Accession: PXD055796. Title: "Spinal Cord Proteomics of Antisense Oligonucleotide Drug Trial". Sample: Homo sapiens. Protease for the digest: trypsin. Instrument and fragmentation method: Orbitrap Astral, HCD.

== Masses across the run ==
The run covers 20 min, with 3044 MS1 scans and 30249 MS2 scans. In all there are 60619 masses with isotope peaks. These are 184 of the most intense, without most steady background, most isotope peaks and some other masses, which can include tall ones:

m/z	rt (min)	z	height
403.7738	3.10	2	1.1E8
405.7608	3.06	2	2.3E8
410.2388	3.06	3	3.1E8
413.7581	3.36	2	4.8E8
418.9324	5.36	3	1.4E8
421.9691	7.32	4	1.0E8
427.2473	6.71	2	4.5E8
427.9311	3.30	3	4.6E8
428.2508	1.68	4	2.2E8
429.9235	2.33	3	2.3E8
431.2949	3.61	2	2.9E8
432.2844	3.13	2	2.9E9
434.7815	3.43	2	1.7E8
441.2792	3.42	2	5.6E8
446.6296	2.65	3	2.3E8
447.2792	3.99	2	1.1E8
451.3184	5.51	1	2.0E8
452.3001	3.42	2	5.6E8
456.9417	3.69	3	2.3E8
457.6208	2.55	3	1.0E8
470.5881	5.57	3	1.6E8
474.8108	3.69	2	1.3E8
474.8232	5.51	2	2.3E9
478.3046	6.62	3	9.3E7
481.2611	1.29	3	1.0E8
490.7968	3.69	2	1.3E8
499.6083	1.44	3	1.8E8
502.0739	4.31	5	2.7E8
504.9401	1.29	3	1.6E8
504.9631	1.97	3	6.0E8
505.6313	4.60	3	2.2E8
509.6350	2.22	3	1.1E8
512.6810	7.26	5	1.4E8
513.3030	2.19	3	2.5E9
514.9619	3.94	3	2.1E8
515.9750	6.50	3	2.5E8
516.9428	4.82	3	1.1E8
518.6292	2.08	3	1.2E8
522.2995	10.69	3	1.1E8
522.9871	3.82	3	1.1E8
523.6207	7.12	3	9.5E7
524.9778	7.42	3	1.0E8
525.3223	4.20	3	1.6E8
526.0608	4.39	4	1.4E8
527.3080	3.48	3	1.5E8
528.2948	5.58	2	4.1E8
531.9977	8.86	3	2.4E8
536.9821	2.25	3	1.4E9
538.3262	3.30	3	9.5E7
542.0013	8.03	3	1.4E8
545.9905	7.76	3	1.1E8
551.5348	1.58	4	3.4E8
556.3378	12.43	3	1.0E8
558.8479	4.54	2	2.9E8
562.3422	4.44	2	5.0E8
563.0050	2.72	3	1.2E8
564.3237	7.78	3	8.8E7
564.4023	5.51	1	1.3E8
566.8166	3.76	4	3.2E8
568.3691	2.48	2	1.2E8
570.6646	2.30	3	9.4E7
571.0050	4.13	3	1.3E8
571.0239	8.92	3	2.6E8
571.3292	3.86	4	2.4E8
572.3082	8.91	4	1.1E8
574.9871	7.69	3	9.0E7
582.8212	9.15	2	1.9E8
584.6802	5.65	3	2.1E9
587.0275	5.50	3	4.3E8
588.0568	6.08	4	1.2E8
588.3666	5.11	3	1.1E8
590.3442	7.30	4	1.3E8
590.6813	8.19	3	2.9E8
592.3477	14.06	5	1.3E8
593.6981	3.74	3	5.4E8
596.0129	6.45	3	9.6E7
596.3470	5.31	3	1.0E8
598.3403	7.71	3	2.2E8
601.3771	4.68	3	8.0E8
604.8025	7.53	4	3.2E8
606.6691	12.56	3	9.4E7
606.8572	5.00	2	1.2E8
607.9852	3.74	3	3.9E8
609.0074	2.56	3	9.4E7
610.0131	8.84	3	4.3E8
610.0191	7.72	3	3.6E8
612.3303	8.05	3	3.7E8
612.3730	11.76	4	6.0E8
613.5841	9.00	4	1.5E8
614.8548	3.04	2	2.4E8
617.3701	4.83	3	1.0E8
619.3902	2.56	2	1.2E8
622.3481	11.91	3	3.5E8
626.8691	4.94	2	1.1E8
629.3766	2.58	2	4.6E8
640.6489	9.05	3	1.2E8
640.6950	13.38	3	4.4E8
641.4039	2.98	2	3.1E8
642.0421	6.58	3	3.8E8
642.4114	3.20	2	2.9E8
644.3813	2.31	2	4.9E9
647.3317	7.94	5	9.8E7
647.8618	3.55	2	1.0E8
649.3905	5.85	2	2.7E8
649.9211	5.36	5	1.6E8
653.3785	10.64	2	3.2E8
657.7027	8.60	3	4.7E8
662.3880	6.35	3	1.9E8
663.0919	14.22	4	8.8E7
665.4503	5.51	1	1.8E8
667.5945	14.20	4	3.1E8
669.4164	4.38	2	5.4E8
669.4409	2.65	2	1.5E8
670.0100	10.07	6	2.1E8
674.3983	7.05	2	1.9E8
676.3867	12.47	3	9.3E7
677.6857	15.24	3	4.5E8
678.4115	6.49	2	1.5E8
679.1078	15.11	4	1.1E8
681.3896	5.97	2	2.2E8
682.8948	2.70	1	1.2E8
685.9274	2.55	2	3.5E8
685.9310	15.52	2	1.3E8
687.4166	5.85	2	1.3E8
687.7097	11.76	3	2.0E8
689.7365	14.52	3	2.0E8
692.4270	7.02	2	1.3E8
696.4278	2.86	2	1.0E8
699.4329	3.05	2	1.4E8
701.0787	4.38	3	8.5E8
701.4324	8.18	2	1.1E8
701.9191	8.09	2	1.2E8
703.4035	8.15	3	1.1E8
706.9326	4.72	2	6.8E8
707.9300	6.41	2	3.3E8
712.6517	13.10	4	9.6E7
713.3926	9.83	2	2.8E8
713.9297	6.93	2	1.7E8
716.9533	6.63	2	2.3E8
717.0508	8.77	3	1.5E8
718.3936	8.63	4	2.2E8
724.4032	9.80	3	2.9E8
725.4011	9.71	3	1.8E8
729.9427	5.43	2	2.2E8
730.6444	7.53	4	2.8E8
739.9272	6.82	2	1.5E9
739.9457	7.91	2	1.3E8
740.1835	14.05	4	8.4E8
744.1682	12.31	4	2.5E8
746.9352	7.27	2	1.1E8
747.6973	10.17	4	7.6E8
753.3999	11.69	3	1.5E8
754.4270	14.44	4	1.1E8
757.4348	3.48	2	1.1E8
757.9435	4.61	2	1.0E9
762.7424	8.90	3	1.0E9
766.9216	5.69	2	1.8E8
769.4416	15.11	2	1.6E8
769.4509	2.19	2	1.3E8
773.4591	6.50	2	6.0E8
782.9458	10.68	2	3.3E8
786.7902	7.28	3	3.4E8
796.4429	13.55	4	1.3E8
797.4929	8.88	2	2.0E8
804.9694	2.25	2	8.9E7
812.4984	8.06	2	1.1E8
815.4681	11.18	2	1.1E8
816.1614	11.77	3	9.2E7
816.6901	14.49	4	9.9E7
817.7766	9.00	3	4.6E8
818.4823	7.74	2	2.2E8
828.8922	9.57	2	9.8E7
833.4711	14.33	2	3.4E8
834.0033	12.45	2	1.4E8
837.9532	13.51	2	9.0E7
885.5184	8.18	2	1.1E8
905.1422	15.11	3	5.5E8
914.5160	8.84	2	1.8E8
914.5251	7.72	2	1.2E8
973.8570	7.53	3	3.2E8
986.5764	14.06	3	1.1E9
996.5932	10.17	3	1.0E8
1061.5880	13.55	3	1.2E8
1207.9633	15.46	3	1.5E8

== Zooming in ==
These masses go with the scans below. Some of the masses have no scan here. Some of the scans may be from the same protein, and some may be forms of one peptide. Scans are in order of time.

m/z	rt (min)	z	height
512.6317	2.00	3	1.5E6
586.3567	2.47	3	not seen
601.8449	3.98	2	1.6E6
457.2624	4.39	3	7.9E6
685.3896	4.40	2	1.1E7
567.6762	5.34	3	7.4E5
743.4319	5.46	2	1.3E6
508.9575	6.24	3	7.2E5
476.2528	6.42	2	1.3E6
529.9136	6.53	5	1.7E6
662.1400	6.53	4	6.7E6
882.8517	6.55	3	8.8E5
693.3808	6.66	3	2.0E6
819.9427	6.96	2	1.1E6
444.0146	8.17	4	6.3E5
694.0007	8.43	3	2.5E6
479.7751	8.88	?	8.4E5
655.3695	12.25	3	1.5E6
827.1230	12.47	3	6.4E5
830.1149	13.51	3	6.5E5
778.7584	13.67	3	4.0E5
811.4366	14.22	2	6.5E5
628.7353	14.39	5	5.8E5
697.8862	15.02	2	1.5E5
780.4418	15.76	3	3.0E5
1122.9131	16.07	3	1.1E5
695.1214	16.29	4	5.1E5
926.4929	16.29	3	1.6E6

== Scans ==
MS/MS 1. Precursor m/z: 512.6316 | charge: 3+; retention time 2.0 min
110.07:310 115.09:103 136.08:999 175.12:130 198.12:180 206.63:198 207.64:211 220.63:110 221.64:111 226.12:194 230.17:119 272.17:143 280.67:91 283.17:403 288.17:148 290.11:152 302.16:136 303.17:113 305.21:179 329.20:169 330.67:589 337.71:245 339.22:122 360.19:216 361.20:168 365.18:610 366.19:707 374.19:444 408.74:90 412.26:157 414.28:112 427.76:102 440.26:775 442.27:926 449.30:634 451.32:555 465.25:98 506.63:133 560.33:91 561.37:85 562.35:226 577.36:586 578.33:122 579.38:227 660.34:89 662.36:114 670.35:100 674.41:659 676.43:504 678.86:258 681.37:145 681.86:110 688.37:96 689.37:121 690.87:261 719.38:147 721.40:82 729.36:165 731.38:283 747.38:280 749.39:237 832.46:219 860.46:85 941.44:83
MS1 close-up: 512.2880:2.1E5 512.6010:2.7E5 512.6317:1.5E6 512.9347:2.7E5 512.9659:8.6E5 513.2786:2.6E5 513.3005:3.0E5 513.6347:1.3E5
Candidates: {"(+304.21)-HYNHDLK(+304.21) with an M+1 precursor": "outside chance, 30%"}
Source protein: Fibroleukin (FGL2, Q14314), if the peptide is right
Matched peaks:
  110.07 imm H
  136.08 imm Y
  221.64 b1 2+
  303.17 b2 2+
  305.21 cleaved tag
  360.19 b3 2+
  414.28 a1
  442.27 b1
  451.32 y1
  719.38 b3

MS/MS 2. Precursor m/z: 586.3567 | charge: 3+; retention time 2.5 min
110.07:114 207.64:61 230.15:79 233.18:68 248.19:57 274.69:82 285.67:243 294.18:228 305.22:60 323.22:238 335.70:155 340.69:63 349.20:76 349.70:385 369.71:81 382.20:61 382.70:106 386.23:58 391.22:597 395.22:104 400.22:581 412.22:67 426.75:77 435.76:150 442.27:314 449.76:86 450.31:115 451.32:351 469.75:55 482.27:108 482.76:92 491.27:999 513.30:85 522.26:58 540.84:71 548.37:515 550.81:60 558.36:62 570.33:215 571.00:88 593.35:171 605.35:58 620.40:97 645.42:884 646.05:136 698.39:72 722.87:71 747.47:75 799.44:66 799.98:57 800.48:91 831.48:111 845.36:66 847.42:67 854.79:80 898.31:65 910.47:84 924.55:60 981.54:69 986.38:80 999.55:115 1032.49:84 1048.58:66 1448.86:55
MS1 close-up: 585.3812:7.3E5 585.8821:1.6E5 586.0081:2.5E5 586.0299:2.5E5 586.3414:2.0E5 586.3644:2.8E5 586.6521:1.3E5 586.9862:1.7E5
Candidates: {"(+304.21)-HQQTVTIPPK(+304.21)": "secure, 99%"}
Source protein: Complement C3 (C3, P01024)
Matched peaks:
  110.07 imm H
  274.69 y2 2+
  285.67 b2 2+
  305.22 cleaved tag
  323.22 y3 2+
  340.69 b3-H2O 2+
  349.70 b3 2+
  391.22 b4-H2O 2+
  400.22 b4 2+
  442.27 b1
  449.76 b5 2+
  451.32 y1
  491.27 b6-H2O 2+
  548.37 y2
  570.33 b2
  605.35 b8 2+
  645.42 y3
  698.39 b3
  799.44 b4
  981.54 b6-H2O
  999.55 b6

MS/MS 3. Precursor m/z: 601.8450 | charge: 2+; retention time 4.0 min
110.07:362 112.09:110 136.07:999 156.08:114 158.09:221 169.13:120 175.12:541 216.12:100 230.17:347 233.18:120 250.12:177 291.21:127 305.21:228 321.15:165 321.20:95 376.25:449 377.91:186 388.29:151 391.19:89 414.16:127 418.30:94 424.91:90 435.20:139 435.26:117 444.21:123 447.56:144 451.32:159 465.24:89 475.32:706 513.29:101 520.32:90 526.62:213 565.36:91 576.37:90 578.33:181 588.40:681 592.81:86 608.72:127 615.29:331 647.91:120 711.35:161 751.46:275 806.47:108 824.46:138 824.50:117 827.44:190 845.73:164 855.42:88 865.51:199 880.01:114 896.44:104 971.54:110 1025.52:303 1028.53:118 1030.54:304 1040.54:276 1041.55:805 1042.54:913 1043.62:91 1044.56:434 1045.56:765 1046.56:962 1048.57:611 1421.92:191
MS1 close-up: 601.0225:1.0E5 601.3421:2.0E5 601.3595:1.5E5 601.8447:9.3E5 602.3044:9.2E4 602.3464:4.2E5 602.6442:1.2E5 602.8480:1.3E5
Candidates: {"(+304.21)-AVLYNYR": "secure, 99%"}
Source protein: Complement C3 (C3, P01024)
Matched peaks:
  112.09 imm R-NH3
  136.07 imm Y
  158.09 y1-NH3
  175.12 y1
  305.21 cleaved tag
  321.15 y2-NH3
  376.25 b1
  391.19 internal LYN
  435.20 y3-NH3
  475.32 b2
  588.40 b3
  615.29 y4
  711.35 y5-NH3
  751.46 b4
  827.44 y6
  865.51 b5

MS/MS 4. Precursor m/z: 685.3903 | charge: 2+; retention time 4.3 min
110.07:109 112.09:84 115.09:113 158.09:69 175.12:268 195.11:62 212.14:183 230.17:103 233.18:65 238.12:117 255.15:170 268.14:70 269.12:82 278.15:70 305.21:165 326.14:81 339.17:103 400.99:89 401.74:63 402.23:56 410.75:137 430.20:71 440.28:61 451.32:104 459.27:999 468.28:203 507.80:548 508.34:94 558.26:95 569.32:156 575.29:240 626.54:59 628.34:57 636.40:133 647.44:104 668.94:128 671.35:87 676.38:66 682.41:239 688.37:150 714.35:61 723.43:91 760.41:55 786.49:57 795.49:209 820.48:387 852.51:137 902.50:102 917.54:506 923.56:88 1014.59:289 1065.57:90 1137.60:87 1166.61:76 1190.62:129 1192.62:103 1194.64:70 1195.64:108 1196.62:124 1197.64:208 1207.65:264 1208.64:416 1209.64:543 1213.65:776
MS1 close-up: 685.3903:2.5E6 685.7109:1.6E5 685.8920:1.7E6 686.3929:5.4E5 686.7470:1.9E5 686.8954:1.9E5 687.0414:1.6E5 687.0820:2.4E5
Candidates: {"(+304.21)-YTLIGASGQR": "secure, 99%"}
Source protein: Complement C3 (C3, P01024)
Matched peaks:
  112.09 imm R-NH3
  158.09 y1-NH3
  175.12 y1
  305.21 cleaved tag
  430.20 y4-NH3
  440.28 a1
  468.28 b1
  558.26 y6-NH3
  569.32 b2
  575.29 y6
  671.35 y7-NH3
  676.38 precursor-H2O 2+
  682.41 b3
  688.37 y7
  795.49 b4
  852.51 b5
  902.50 y9
  923.56 b6
  1195.64 b9

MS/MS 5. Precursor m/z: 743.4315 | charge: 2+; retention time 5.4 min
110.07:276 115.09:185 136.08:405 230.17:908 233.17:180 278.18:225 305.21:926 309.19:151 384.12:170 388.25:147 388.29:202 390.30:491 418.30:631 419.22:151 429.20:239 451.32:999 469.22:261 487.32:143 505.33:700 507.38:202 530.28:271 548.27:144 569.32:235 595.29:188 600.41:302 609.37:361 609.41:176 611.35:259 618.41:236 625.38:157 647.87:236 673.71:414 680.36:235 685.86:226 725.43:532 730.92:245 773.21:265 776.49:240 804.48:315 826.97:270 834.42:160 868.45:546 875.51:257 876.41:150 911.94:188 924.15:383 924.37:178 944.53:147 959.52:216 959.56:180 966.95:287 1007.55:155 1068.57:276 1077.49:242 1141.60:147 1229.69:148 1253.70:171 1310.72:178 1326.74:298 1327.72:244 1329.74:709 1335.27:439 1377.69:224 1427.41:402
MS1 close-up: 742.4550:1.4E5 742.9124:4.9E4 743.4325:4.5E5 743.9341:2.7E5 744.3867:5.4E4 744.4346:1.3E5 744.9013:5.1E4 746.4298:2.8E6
Candidates: {"(+304.21)-ISLGEAC(+57.02)K(+304.21)": "secure, 98%"}
Source protein: Complement C3 (C3, P01024)
Matched peaks:
  305.21 cleaved tag
  390.30 a1
  418.30 b1
  451.32 y1
  487.32 b2-H2O
  505.33 b2
  600.41 b3-H2O
  611.35 y2
  618.41 b3
  804.48 b5
  868.45 y5
  875.51 b6
  1068.57 y7

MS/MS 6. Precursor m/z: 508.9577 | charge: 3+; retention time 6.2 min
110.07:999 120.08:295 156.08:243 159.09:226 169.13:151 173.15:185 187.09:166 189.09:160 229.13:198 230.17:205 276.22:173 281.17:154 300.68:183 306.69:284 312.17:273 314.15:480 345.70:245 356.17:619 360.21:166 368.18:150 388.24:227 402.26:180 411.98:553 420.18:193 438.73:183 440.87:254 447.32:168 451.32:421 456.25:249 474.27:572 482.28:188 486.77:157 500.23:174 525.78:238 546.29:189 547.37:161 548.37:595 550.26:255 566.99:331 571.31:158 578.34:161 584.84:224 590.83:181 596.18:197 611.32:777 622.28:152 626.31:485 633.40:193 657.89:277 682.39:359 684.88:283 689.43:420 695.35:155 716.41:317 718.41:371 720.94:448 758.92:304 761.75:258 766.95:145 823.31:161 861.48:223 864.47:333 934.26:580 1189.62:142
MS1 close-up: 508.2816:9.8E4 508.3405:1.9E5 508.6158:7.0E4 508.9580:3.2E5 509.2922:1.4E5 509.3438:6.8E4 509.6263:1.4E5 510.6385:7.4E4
Candidates: {"(+304.21)-GLWGPVHELGR": "secure, 98%"}
Source protein: TRPM8 channel-associated factor 1 (TCAF1, Q9Y4C2)
Matched peaks:
  110.07 imm H
  159.09 imm W
  447.32 a2
  474.27 y4
  525.78 y9 2+
  590.83 b8 2+
  611.32 y5
  633.40 a3
  718.41 b4
  864.47 y8

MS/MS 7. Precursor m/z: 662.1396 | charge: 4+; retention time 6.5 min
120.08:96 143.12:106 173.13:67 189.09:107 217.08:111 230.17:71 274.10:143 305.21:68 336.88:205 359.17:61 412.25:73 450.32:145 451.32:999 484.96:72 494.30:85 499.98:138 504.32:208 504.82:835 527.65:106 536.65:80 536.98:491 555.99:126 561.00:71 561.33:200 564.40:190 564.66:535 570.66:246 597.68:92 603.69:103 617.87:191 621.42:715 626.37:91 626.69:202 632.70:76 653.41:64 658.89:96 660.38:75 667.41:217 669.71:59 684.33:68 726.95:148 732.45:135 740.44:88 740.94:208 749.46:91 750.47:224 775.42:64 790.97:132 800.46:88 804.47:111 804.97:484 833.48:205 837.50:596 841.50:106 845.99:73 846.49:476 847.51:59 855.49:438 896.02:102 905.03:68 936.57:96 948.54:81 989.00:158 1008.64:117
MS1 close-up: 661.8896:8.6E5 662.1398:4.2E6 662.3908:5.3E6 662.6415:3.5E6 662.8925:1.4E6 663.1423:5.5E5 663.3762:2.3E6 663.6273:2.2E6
Candidates: {"(+304.21)-RK(+304.21)DPEVFQTVSEGLK(+304.21)": "secure, 99%"}
Source protein: EH domain-containing protein 3 (EHD3, Q9NZN3)
Matched peaks:
  120.08 imm F
  189.09 internal SE-CO
  217.08 internal SE
  274.10 internal SEG
  305.21 cleaved tag
  336.88 b3 3+
  412.25 b5 3+
  451.32 y1
  494.30 b7 3+
  504.82 b3 2+
  536.98 b8 3+
  564.40 y2
  570.66 b9 3+
  603.69 b10 3+
  617.87 b5 2+
  621.42 y3
  632.70 b11 3+
  658.89 b6-NH3 2+
  667.41 b6 2+
  732.45 y4-H2O
  740.94 b7 2+
  750.47 y4
  804.97 b8 2+
  837.50 y5
  846.49 b9-H2O 2+
  855.49 b9 2+
  896.02 b10-H2O 2+
  905.03 b10 2+
  936.57 y6
  948.54 b11 2+
  1008.64 b3

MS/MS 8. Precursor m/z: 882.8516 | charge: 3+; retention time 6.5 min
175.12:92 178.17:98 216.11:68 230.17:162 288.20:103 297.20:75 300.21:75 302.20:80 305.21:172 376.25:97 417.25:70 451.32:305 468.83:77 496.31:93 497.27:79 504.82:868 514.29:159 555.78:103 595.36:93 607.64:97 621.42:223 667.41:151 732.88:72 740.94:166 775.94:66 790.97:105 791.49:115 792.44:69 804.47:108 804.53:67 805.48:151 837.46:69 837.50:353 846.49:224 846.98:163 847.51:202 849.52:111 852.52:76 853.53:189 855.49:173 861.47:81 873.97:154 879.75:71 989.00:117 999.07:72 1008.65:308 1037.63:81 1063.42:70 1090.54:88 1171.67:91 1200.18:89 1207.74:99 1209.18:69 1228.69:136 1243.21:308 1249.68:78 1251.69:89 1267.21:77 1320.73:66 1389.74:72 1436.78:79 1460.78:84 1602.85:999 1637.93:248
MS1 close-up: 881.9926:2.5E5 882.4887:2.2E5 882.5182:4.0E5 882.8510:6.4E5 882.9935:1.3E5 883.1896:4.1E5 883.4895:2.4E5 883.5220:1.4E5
Candidates: {"(+304.21)-RK(+304.21)DPEVFQTVSEGLK(+304.21) with an M+1 precursor": "secure, 99%"}
Source protein: EH domain-containing protein 3 (EHD3, Q9NZN3)
Matched peaks:
  305.21 cleaved tag
  451.32 y1
  496.31 b3-NH3 2+
  504.82 b3 2+
  621.42 y3
  667.41 b6 2+
  740.94 b7 2+
  837.50 y5
  846.49 b9-H2O 2+
  846.98 b9-NH3 2+
  855.49 b9 2+
  1008.65 b3
  1037.63 y7
  1637.93 y12

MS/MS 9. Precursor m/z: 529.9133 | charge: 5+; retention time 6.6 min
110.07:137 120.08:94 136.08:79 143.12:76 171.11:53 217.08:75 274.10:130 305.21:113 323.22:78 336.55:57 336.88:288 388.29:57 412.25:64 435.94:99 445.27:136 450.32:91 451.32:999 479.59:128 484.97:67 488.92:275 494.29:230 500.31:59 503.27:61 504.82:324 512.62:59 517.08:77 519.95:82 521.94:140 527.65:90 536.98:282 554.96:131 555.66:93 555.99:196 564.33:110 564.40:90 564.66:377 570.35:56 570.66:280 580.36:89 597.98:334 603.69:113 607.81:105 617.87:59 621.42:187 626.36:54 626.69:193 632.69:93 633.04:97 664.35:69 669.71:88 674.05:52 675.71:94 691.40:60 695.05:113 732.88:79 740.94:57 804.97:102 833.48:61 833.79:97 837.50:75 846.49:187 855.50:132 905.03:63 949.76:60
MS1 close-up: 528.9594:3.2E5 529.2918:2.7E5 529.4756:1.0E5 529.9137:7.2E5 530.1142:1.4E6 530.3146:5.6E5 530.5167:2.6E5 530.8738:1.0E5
The same neutral mass as scan 7, at another charge and at about the same time. Shared peaks include that scan's b9 3+, b10 2+, b10 3+, b11 3+, y1, y2, y3 and y5.
Candidates: {"(+304.21)-RK(+304.21)DPEVFQTVSEGLK(+304.21)": "secure, 99%"}
Source protein: EH domain-containing protein 3 (EHD3, Q9NZN3)
Matched peaks:
  120.08 imm F
  143.12 internal GL-CO
  171.11 internal GL
  217.08 internal SE
  274.10 internal SEG
  305.21 cleaved tag
  336.88 b3 3+
  412.25 b5 3+
  445.27 b6 3+
  451.32 y1
  494.29 b7 3+
  504.82 b3 2+
  536.98 b8 3+
  564.40 y2
  570.66 b9 3+
  603.69 b10 3+
  617.87 b5 2+
  621.42 y3
  632.69 b11 3+
  675.71 b12 3+
  740.94 b7 2+
  804.97 b8 2+
  837.50 y5
  846.49 b9-H2O 2+
  855.50 b9 2+
  905.03 b10 2+

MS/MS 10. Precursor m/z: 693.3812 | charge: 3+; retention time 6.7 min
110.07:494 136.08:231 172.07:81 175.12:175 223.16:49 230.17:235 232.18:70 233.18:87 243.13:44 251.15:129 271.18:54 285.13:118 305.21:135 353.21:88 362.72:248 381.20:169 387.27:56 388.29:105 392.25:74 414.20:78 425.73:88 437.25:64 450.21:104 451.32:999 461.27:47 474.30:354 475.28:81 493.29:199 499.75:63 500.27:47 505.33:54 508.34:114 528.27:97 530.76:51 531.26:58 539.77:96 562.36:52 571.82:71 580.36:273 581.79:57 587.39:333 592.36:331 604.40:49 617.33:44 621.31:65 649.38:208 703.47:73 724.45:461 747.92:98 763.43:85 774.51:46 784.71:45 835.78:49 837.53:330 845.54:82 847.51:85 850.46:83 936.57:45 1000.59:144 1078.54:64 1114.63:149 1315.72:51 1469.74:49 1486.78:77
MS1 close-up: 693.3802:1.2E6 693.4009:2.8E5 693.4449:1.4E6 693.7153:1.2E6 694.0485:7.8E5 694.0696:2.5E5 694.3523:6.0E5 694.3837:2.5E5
Candidates: {"(+304.21)-STVGNSNNYLHLSVLR": "secure, 99%"}
Source protein: Complement C3 (C3, P01024)
Matched peaks:
  110.07 imm H
  136.08 imm Y
  172.07 internal GN
  175.12 y1
  223.16 internal LH-CO
  251.15 internal LH
  271.18 y2-NH3
  305.21 cleaved tag
  362.72 y6 2+
  387.27 y3
  392.25 b1
  437.25 internal HLSV
  474.30 y4
  475.28 b2-H2O
  493.29 b2
  587.39 y5
  592.36 b3
  649.38 b4
  724.45 y6
  763.43 b5
  837.53 y7
  850.46 b6
  1000.59 y8
  1078.54 b8
  1114.63 y9
  1469.74 y13-NH3
  1486.78 y13

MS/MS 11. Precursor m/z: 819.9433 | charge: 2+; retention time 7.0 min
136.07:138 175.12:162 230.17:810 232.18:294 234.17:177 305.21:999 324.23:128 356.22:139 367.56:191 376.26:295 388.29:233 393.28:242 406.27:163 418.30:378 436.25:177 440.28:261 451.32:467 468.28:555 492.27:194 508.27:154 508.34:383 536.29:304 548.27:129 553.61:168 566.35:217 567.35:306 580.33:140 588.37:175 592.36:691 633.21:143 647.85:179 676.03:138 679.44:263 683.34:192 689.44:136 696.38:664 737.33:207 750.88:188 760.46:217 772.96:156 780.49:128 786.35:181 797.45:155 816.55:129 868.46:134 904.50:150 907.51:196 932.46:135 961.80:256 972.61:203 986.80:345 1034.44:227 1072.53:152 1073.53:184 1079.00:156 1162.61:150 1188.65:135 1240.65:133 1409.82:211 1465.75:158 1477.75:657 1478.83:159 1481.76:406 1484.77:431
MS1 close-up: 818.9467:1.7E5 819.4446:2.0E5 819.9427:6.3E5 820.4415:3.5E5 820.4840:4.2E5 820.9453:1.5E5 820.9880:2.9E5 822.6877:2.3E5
Candidates: no peptide assigned

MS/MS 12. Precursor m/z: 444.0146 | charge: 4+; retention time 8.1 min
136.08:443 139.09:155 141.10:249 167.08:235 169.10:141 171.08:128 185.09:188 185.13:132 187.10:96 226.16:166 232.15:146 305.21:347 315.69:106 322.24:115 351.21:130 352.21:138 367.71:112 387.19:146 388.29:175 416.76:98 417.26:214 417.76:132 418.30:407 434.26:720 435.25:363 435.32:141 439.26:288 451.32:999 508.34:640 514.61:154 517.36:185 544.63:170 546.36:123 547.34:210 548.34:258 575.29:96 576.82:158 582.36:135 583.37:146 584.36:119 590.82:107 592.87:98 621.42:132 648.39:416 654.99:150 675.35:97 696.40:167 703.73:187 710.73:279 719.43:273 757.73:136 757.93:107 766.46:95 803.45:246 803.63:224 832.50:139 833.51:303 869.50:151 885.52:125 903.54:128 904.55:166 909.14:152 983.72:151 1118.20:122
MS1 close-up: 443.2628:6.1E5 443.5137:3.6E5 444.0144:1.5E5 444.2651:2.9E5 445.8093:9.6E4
Candidates: {"(+304.21)-LQAGEYVSLGK(+304.21)": "secure, 99%"}
Source protein: Fatty acid CoA ligase Acsl3 (ACSL3, O95573) (or a close relative)
Matched peaks:
  136.08 imm Y
  226.16 y1 2+
  305.21 cleaved tag
  418.30 b1
  451.32 y1
  508.34 y2
  546.36 b2
  621.42 y3
  803.45 b5

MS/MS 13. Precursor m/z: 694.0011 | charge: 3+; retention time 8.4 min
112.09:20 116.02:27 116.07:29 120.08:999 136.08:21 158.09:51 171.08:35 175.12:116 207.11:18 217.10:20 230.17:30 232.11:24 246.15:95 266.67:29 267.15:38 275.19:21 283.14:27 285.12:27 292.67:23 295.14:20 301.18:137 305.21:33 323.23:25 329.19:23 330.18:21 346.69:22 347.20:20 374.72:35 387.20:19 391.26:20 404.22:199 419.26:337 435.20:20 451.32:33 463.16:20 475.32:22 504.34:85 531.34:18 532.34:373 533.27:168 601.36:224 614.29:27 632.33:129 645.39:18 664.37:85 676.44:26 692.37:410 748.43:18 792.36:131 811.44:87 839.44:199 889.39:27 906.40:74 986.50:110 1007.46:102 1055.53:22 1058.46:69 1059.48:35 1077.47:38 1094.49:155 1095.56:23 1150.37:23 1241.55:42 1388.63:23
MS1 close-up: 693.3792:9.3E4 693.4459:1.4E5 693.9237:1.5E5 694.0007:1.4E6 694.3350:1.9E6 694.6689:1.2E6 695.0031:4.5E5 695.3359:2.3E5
Candidates: {"(+304.21)-NIC(+57.02)FFSTNC(+57.02)VEGTAR": "secure, 99%"}
Source protein: Sodium/potassium-transporting ATPase subunit alpha-2 (ATP1A2, P50993) (or a close relative)
Matched peaks:
  112.09 imm R-NH3
  120.08 imm F
  158.09 y1-NH3
  175.12 y1
  246.15 y2
  305.21 cleaved tag
  329.19 y3-H2O
  330.18 y3-NH3
  347.20 y3
  387.20 y4-NH3
  391.26 a1
  404.22 y4
  419.26 b1
  463.16 internal STNC(+57.02)
  504.34 a2
  532.34 b2
  533.27 y5
  632.33 y6
  664.37 a3
  692.37 b3
  792.36 y7
  811.44 a4
  839.44 b4
  889.39 y8-NH3
  906.40 y8
  986.50 b5
  1007.46 y9
  1055.53 b6-H2O
  1077.47 y10-NH3
  1094.49 y10
  1241.55 y11
  1388.63 y12

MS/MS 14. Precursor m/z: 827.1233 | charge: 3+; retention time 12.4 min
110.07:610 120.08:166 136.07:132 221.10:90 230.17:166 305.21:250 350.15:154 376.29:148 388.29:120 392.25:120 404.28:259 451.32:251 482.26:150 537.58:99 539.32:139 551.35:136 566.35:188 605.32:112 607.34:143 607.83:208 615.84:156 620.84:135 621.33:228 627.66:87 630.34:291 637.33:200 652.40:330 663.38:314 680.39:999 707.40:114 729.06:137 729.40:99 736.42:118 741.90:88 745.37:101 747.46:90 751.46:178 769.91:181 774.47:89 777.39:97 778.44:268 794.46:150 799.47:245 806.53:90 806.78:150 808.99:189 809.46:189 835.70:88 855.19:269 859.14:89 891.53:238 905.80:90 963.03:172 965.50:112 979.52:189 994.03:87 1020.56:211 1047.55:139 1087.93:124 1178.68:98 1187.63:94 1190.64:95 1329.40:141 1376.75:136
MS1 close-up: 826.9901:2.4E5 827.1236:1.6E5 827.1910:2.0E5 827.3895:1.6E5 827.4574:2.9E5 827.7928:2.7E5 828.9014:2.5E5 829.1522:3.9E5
Candidates: no confident match

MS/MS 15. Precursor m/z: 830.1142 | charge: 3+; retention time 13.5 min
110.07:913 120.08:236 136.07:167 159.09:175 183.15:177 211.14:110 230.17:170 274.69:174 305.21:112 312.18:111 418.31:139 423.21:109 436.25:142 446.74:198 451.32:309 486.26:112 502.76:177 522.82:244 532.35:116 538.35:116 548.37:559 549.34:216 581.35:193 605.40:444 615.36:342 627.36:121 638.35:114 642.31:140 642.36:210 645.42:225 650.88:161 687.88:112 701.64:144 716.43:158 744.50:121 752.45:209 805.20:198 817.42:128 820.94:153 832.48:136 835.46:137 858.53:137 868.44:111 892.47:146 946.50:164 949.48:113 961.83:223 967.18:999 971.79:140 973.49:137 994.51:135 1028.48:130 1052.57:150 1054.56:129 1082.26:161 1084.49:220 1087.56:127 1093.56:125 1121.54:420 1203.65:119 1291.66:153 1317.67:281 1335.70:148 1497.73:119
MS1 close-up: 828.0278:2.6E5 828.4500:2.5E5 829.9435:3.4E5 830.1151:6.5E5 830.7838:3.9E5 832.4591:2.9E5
Candidates: {"(+304.21)-LNLVNMNNIENYVDSK(+304.21)": "probable, 90%"}
Source protein: Fibroleukin (FGL2, Q14314)
Matched peaks:
  136.07 imm Y
  305.21 cleaved tag
  418.31 b1
  451.32 y1
  532.35 b2
  538.35 y2
  645.42 b3
  744.50 b4
  752.45 y4
  858.53 b5

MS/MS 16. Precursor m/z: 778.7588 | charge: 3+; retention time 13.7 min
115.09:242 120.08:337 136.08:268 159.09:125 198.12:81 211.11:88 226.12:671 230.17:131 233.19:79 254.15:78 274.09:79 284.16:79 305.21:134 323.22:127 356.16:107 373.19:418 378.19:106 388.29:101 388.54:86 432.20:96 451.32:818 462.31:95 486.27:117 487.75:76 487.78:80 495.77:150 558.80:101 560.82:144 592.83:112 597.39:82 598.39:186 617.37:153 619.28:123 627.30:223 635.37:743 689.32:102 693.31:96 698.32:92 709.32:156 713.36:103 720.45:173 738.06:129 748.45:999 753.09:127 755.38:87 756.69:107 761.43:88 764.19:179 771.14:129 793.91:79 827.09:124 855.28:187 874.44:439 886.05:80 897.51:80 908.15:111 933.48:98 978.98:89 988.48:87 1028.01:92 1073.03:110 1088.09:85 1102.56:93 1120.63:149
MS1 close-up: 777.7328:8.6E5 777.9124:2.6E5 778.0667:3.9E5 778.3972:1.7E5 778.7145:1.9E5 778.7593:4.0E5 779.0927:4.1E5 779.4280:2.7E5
Candidates: {"(+304.21)-TTQIPQFLLDDC(+57.02)FK(+304.21)": "probable, 90%"}
Source protein: 3'-5' RNA helicase YTHDC2 (YTHDC2, Q9H6S0)
Matched peaks:
  120.08 imm F
  305.21 cleaved tag
  373.19 internal PQF
  451.32 y1
  486.27 internal IPQF
  598.39 y2
  635.37 b3
  720.45 a4
  748.45 b4
  793.91 y10 2+
  988.48 y5
  1120.63 b7

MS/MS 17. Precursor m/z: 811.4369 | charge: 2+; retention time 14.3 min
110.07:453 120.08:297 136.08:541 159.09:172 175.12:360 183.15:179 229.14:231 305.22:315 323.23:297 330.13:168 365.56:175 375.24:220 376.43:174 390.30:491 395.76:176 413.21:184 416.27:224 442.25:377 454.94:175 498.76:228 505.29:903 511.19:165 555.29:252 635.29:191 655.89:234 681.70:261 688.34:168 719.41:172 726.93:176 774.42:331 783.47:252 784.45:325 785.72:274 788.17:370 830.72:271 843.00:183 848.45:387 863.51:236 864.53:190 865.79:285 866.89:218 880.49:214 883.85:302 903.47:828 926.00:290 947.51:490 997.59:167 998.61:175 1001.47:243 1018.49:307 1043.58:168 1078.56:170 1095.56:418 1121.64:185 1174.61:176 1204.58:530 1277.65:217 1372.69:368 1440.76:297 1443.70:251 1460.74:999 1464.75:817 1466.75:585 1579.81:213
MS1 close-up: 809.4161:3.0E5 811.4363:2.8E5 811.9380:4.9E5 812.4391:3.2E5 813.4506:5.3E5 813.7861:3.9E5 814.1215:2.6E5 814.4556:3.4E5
Candidates: {"(+304.21)-LWDEVMQAVAR": "secure, 99%"}
Source protein: TRPM8 channel-associated factor 1 (TCAF1, Q9Y4C2)
Matched peaks:
  159.09 imm W
  175.12 y1
  305.22 cleaved tag
  390.30 a1
  416.27 y4
  719.41 b3
  774.42 y7
  848.45 b4
  903.47 y8
  947.51 b5
  1001.47 y9-NH3
  1018.49 y9
  1078.56 b6
  1204.58 y10
  1277.65 b8

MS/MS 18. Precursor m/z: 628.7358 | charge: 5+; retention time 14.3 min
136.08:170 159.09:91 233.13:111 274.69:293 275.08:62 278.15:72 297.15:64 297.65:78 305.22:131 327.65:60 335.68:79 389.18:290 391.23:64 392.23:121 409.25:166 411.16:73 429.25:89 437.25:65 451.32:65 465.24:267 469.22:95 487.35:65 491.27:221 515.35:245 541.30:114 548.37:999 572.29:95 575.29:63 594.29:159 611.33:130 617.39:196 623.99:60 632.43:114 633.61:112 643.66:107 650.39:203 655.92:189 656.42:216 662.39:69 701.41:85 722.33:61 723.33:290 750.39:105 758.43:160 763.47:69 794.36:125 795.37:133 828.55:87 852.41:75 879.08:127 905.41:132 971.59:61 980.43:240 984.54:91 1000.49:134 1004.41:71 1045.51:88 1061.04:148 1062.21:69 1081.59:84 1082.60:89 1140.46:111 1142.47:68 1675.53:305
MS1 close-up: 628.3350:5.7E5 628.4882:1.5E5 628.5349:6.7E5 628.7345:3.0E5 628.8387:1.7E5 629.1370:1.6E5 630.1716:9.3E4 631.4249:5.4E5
Candidates: {"(+304.21)-C(+57.02)EEAGEC(+57.02)PYQVSLPPLTIQLPK(+304.21) with an M+2 precursor": "probable, 90%"}
Source protein: Fibroleukin (FGL2, Q14314)
Matched peaks:
  136.08 imm Y
  274.69 y2 2+
  389.18 internal PYQ
  409.25 internal PPLT
  437.25 a1
  451.32 y1
  465.24 b1
  548.37 y2
  594.29 b2
  650.39 internal PPLTIQ
  655.92 y9 2+
  656.42 y9 2+ iso1
  723.33 b3
  794.36 b4
  795.37 b4 iso1
  980.43 b6
  1140.46 b7

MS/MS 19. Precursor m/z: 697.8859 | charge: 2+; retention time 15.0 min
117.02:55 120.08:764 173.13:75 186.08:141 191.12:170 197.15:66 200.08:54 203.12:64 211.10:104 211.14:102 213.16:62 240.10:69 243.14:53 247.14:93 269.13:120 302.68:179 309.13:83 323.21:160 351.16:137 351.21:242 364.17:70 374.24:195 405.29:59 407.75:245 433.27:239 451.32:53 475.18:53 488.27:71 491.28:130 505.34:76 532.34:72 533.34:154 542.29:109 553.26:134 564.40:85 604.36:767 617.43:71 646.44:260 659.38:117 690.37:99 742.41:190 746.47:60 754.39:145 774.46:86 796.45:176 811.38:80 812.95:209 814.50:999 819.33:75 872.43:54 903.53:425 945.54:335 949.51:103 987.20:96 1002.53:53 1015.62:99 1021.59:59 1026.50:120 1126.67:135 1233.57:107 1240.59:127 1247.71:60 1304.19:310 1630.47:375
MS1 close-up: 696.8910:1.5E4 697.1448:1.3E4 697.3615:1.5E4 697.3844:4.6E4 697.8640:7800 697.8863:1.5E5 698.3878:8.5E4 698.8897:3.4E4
Candidates: {"(+304.21)-EGLPLMVFAN": "secure, 98%"}
Source protein: Acetyl-CoA carboxylase 1 (ACACA, Q13085)
Matched peaks:
  120.08 imm F
  351.16 y3
  491.28 b2
  604.36 b3
  814.50 b5
  945.54 b6

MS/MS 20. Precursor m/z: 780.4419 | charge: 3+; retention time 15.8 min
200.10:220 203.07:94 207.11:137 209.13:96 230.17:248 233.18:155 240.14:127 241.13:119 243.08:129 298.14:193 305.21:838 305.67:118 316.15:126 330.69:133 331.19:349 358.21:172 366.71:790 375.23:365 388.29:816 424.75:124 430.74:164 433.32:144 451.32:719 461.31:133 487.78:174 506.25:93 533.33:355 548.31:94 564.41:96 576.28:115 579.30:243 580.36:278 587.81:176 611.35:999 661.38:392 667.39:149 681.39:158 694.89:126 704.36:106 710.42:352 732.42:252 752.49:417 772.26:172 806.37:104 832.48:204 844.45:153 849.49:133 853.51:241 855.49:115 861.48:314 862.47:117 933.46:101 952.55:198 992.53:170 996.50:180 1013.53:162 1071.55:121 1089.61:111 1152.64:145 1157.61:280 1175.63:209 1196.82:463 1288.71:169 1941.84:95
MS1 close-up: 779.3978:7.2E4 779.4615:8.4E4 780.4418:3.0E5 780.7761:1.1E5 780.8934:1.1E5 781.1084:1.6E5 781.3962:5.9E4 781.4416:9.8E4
Candidates: {"(+304.21)-DIQAQIDSIVELVC(+57.02)K(+304.21)": "secure, 99%"}
Source protein: F-box only protein 21 (FBXO21, O94952)
Matched peaks:
  298.14 internal IDS-H2O
  305.21 cleaved tag
  316.15 internal IDS
  451.32 y1
  533.33 b2
  611.35 y2
  661.38 b3
  710.42 y3
  732.42 b4
  952.55 y5
  1071.55 b7-NH3
  1157.61 b8-H2O
  1175.63 b8
  1288.71 b9

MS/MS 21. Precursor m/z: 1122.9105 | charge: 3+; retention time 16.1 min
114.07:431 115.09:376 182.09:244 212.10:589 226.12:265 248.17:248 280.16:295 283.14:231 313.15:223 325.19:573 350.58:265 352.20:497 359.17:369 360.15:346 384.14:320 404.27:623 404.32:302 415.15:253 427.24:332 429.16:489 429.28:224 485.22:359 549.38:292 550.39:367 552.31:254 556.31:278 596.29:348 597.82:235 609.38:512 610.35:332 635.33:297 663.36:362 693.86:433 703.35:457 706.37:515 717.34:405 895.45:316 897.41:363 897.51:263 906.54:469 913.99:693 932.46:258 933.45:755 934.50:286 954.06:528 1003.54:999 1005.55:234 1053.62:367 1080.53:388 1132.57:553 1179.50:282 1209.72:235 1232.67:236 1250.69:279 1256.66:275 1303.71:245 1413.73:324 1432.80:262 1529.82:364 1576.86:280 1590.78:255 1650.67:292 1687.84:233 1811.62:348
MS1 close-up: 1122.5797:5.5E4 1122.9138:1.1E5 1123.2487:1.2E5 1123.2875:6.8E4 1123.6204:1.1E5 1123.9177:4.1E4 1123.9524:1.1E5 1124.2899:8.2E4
Candidates: {"(+304.21)-VNNADDFPNLFRQ(+0.98)VQAEVPGSPIFVMR with an M+1 precursor": "outside chance, 30%", "(+304.21)-VNNADDFPN(+0.98)LFRQVQAEVPGSPIFVMR with an M+1 precursor": "outside chance, 25%", "(+304.21)-VNNADDFPNLFRQVQ(+0.98)AEVPGSPIFVMR with an M+1 precursor": "outside chance, 5%"}
Source protein: Acetyl-CoA carboxylase 1 (ACACA, Q13085), if the peptide is right
Matched peaks (first sequence):
  404.27 b1
  933.45 b6
  1003.54 y9
  1080.53 b7
  1132.57 b17 2+
  1413.73 y13-NH3
  1529.82 y14

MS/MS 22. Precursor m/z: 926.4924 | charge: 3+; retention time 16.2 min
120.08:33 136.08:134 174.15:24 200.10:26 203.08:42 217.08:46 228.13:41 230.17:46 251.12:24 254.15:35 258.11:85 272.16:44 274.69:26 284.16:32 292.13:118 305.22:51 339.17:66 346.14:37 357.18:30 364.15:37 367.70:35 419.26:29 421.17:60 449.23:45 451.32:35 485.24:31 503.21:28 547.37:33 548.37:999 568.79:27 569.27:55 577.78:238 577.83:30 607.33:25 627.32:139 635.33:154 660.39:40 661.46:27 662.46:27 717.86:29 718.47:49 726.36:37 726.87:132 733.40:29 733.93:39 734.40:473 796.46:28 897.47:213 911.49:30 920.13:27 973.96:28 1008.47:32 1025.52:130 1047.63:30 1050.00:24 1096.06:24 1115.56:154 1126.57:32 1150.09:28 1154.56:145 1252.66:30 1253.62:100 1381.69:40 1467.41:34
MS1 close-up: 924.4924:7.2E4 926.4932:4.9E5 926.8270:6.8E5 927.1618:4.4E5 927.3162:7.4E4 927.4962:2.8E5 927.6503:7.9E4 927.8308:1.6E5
Candidates: {"(+304.21)-NSEVYQEVQAMFDTLGIPK(+304.21)": "secure, 99%"}
Source protein: Protein FAM98B (FAM98B, Q52LJ0)
Matched peaks:
  120.08 imm F
  136.08 imm Y
  200.10 internal QA
  203.08 internal AM
  217.08 internal SE
  228.13 internal VQ
  254.15 internal TLG-H2O
  258.11 internal QE
  272.16 internal TLG
  274.69 y2 2+
  292.13 internal YQ
  339.17 internal QEV-H2O
  346.14 internal FDT-H2O
  357.18 internal QEV
  364.15 internal FDT
  419.26 b1
  421.17 internal YQE
  451.32 y1
  548.37 y2
  607.33 a3
  635.33 b3
  718.47 y4
  734.40 b4
  897.47 b5
  1025.52 b6
  1047.63 y7
  1126.57 a7
  1154.56 b7
  1253.62 b8
  1381.69 b9

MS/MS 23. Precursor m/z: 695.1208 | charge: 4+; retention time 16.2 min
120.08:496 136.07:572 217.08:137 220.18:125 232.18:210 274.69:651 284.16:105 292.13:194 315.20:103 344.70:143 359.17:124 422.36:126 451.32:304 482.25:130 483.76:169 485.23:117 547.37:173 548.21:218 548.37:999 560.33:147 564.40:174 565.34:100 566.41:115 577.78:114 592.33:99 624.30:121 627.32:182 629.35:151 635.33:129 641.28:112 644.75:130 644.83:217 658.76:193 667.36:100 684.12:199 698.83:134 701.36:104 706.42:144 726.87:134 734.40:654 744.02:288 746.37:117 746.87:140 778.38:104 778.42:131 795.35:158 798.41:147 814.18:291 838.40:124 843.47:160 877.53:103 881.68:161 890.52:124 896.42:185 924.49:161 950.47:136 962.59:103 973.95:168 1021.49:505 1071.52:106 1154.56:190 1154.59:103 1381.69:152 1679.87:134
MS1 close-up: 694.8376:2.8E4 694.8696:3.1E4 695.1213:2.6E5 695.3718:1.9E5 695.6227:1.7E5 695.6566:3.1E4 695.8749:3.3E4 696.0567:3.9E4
Same neutral mass as scan 22, at another charge and at about the same time. The peaks in common include scan 22's b3, b4, b7, b9, y1, y2 and y2 2+.
Candidates: {"(+304.21)-NSEVYQEVQAMFDTLGIPK(+304.21)": "probable, 90%"}
Source protein: Protein FAM98B (FAM98B, Q52LJ0)
Matched peaks:
  120.08 imm F
  136.07 imm Y
  274.69 y2 2+
  451.32 y1
  485.23 internal QEVQ
  548.37 y2
  635.33 b3
  734.40 b4
  1154.56 b7
  1381.69 b9

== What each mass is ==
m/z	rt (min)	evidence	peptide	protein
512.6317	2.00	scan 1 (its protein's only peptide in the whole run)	(+304.21)-HYNHDLK(+304.21) with an M+1 precursor (only a guess)	FGL2, if the peptide is right (rests on one peptide)
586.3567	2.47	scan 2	(+304.21)-HQQTVTIPPK(+304.21)	C3
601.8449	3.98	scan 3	(+304.21)-AVLYNYR	C3
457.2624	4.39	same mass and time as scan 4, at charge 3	(+304.21)-YTLIGASGQR	C3
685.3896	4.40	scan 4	(+304.21)-YTLIGASGQR	C3
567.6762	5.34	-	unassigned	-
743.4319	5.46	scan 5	(+304.21)-ISLGEAC(+57.02)K(+304.21)	C3
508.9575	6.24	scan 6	(+304.21)-GLWGPVHELGR	TCAF1
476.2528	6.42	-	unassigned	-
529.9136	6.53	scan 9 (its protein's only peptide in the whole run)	(+304.21)-RK(+304.21)DPEVFQTVSEGLK(+304.21)	EHD3 (rests on one peptide)
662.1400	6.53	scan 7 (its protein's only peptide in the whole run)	(+304.21)-RK(+304.21)DPEVFQTVSEGLK(+304.21)	EHD3 (rests on one peptide)
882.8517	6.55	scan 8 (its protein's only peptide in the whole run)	(+304.21)-RK(+304.21)DPEVFQTVSEGLK(+304.21) with an M+1 precursor	EHD3 (rests on one peptide)
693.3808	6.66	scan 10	(+304.21)-STVGNSNNYLHLSVLR	C3
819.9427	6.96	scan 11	unassigned	-
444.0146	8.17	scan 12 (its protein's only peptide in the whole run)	(+304.21)-LQAGEYVSLGK(+304.21)	ACSL3 (or a close relative) (rests on one peptide)
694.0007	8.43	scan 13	(+304.21)-NIC(+57.02)FFSTNC(+57.02)VEGTAR	ATP1A2 (or a close relative)
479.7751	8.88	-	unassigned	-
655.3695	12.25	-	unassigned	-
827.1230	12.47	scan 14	unassigned	-
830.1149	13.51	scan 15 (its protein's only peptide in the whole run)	(+304.21)-LNLVNMNNIENYVDSK(+304.21)	FGL2 (rests on one peptide)
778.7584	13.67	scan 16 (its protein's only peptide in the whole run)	(+304.21)-TTQIPQFLLDDC(+57.02)FK(+304.21)	YTHDC2 (rests on one peptide)
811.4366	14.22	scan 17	(+304.21)-LWDEVMQAVAR	TCAF1
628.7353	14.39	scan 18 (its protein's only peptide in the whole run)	(+304.21)-C(+57.02)EEAGEC(+57.02)PYQVSLPPLTIQLPK(+304.21) with an M+2 precursor	FGL2 (rests on one peptide)
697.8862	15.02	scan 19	(+304.21)-EGLPLMVFAN	ACACA
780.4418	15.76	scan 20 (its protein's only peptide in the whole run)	(+304.21)-DIQAQIDSIVELVC(+57.02)K(+304.21)	FBXO21 (rests on one peptide)
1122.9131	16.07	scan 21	(+304.21)-VNNADDFPNLFRQ(+0.98)VQAEVPGSPIFVMR with an M+1 precursor (only a guess)	ACACA, if the peptide is right
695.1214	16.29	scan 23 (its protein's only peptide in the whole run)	(+304.21)-NSEVYQEVQAMFDTLGIPK(+304.21)	FAM98B (rests on one peptide)
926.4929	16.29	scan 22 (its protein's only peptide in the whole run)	(+304.21)-NSEVYQEVQAMFDTLGIPK(+304.21)	FAM98B (rests on one peptide)

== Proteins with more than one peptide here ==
- Scans 2, 3, 4, 5 and 10: 5 peptides of Complement C3 (C3, P01024). These scans cover residues 447-462, 535-544, 714-721, 849-855 and 882-891 of its 1663 residues.
- Scans 6 and 17: 2 peptides of TRPM8 channel-associated factor 1 (TCAF1, Q9Y4C2). These scans cover residues 690-700 and 751-761 of its 921 residues.
- Scans 15 and 18: 2 peptides of Fibroleukin (FGL2, Q14314). These scans cover residues 49-70 and 161-176 of its 439 residues. Scan 1 may belong here too.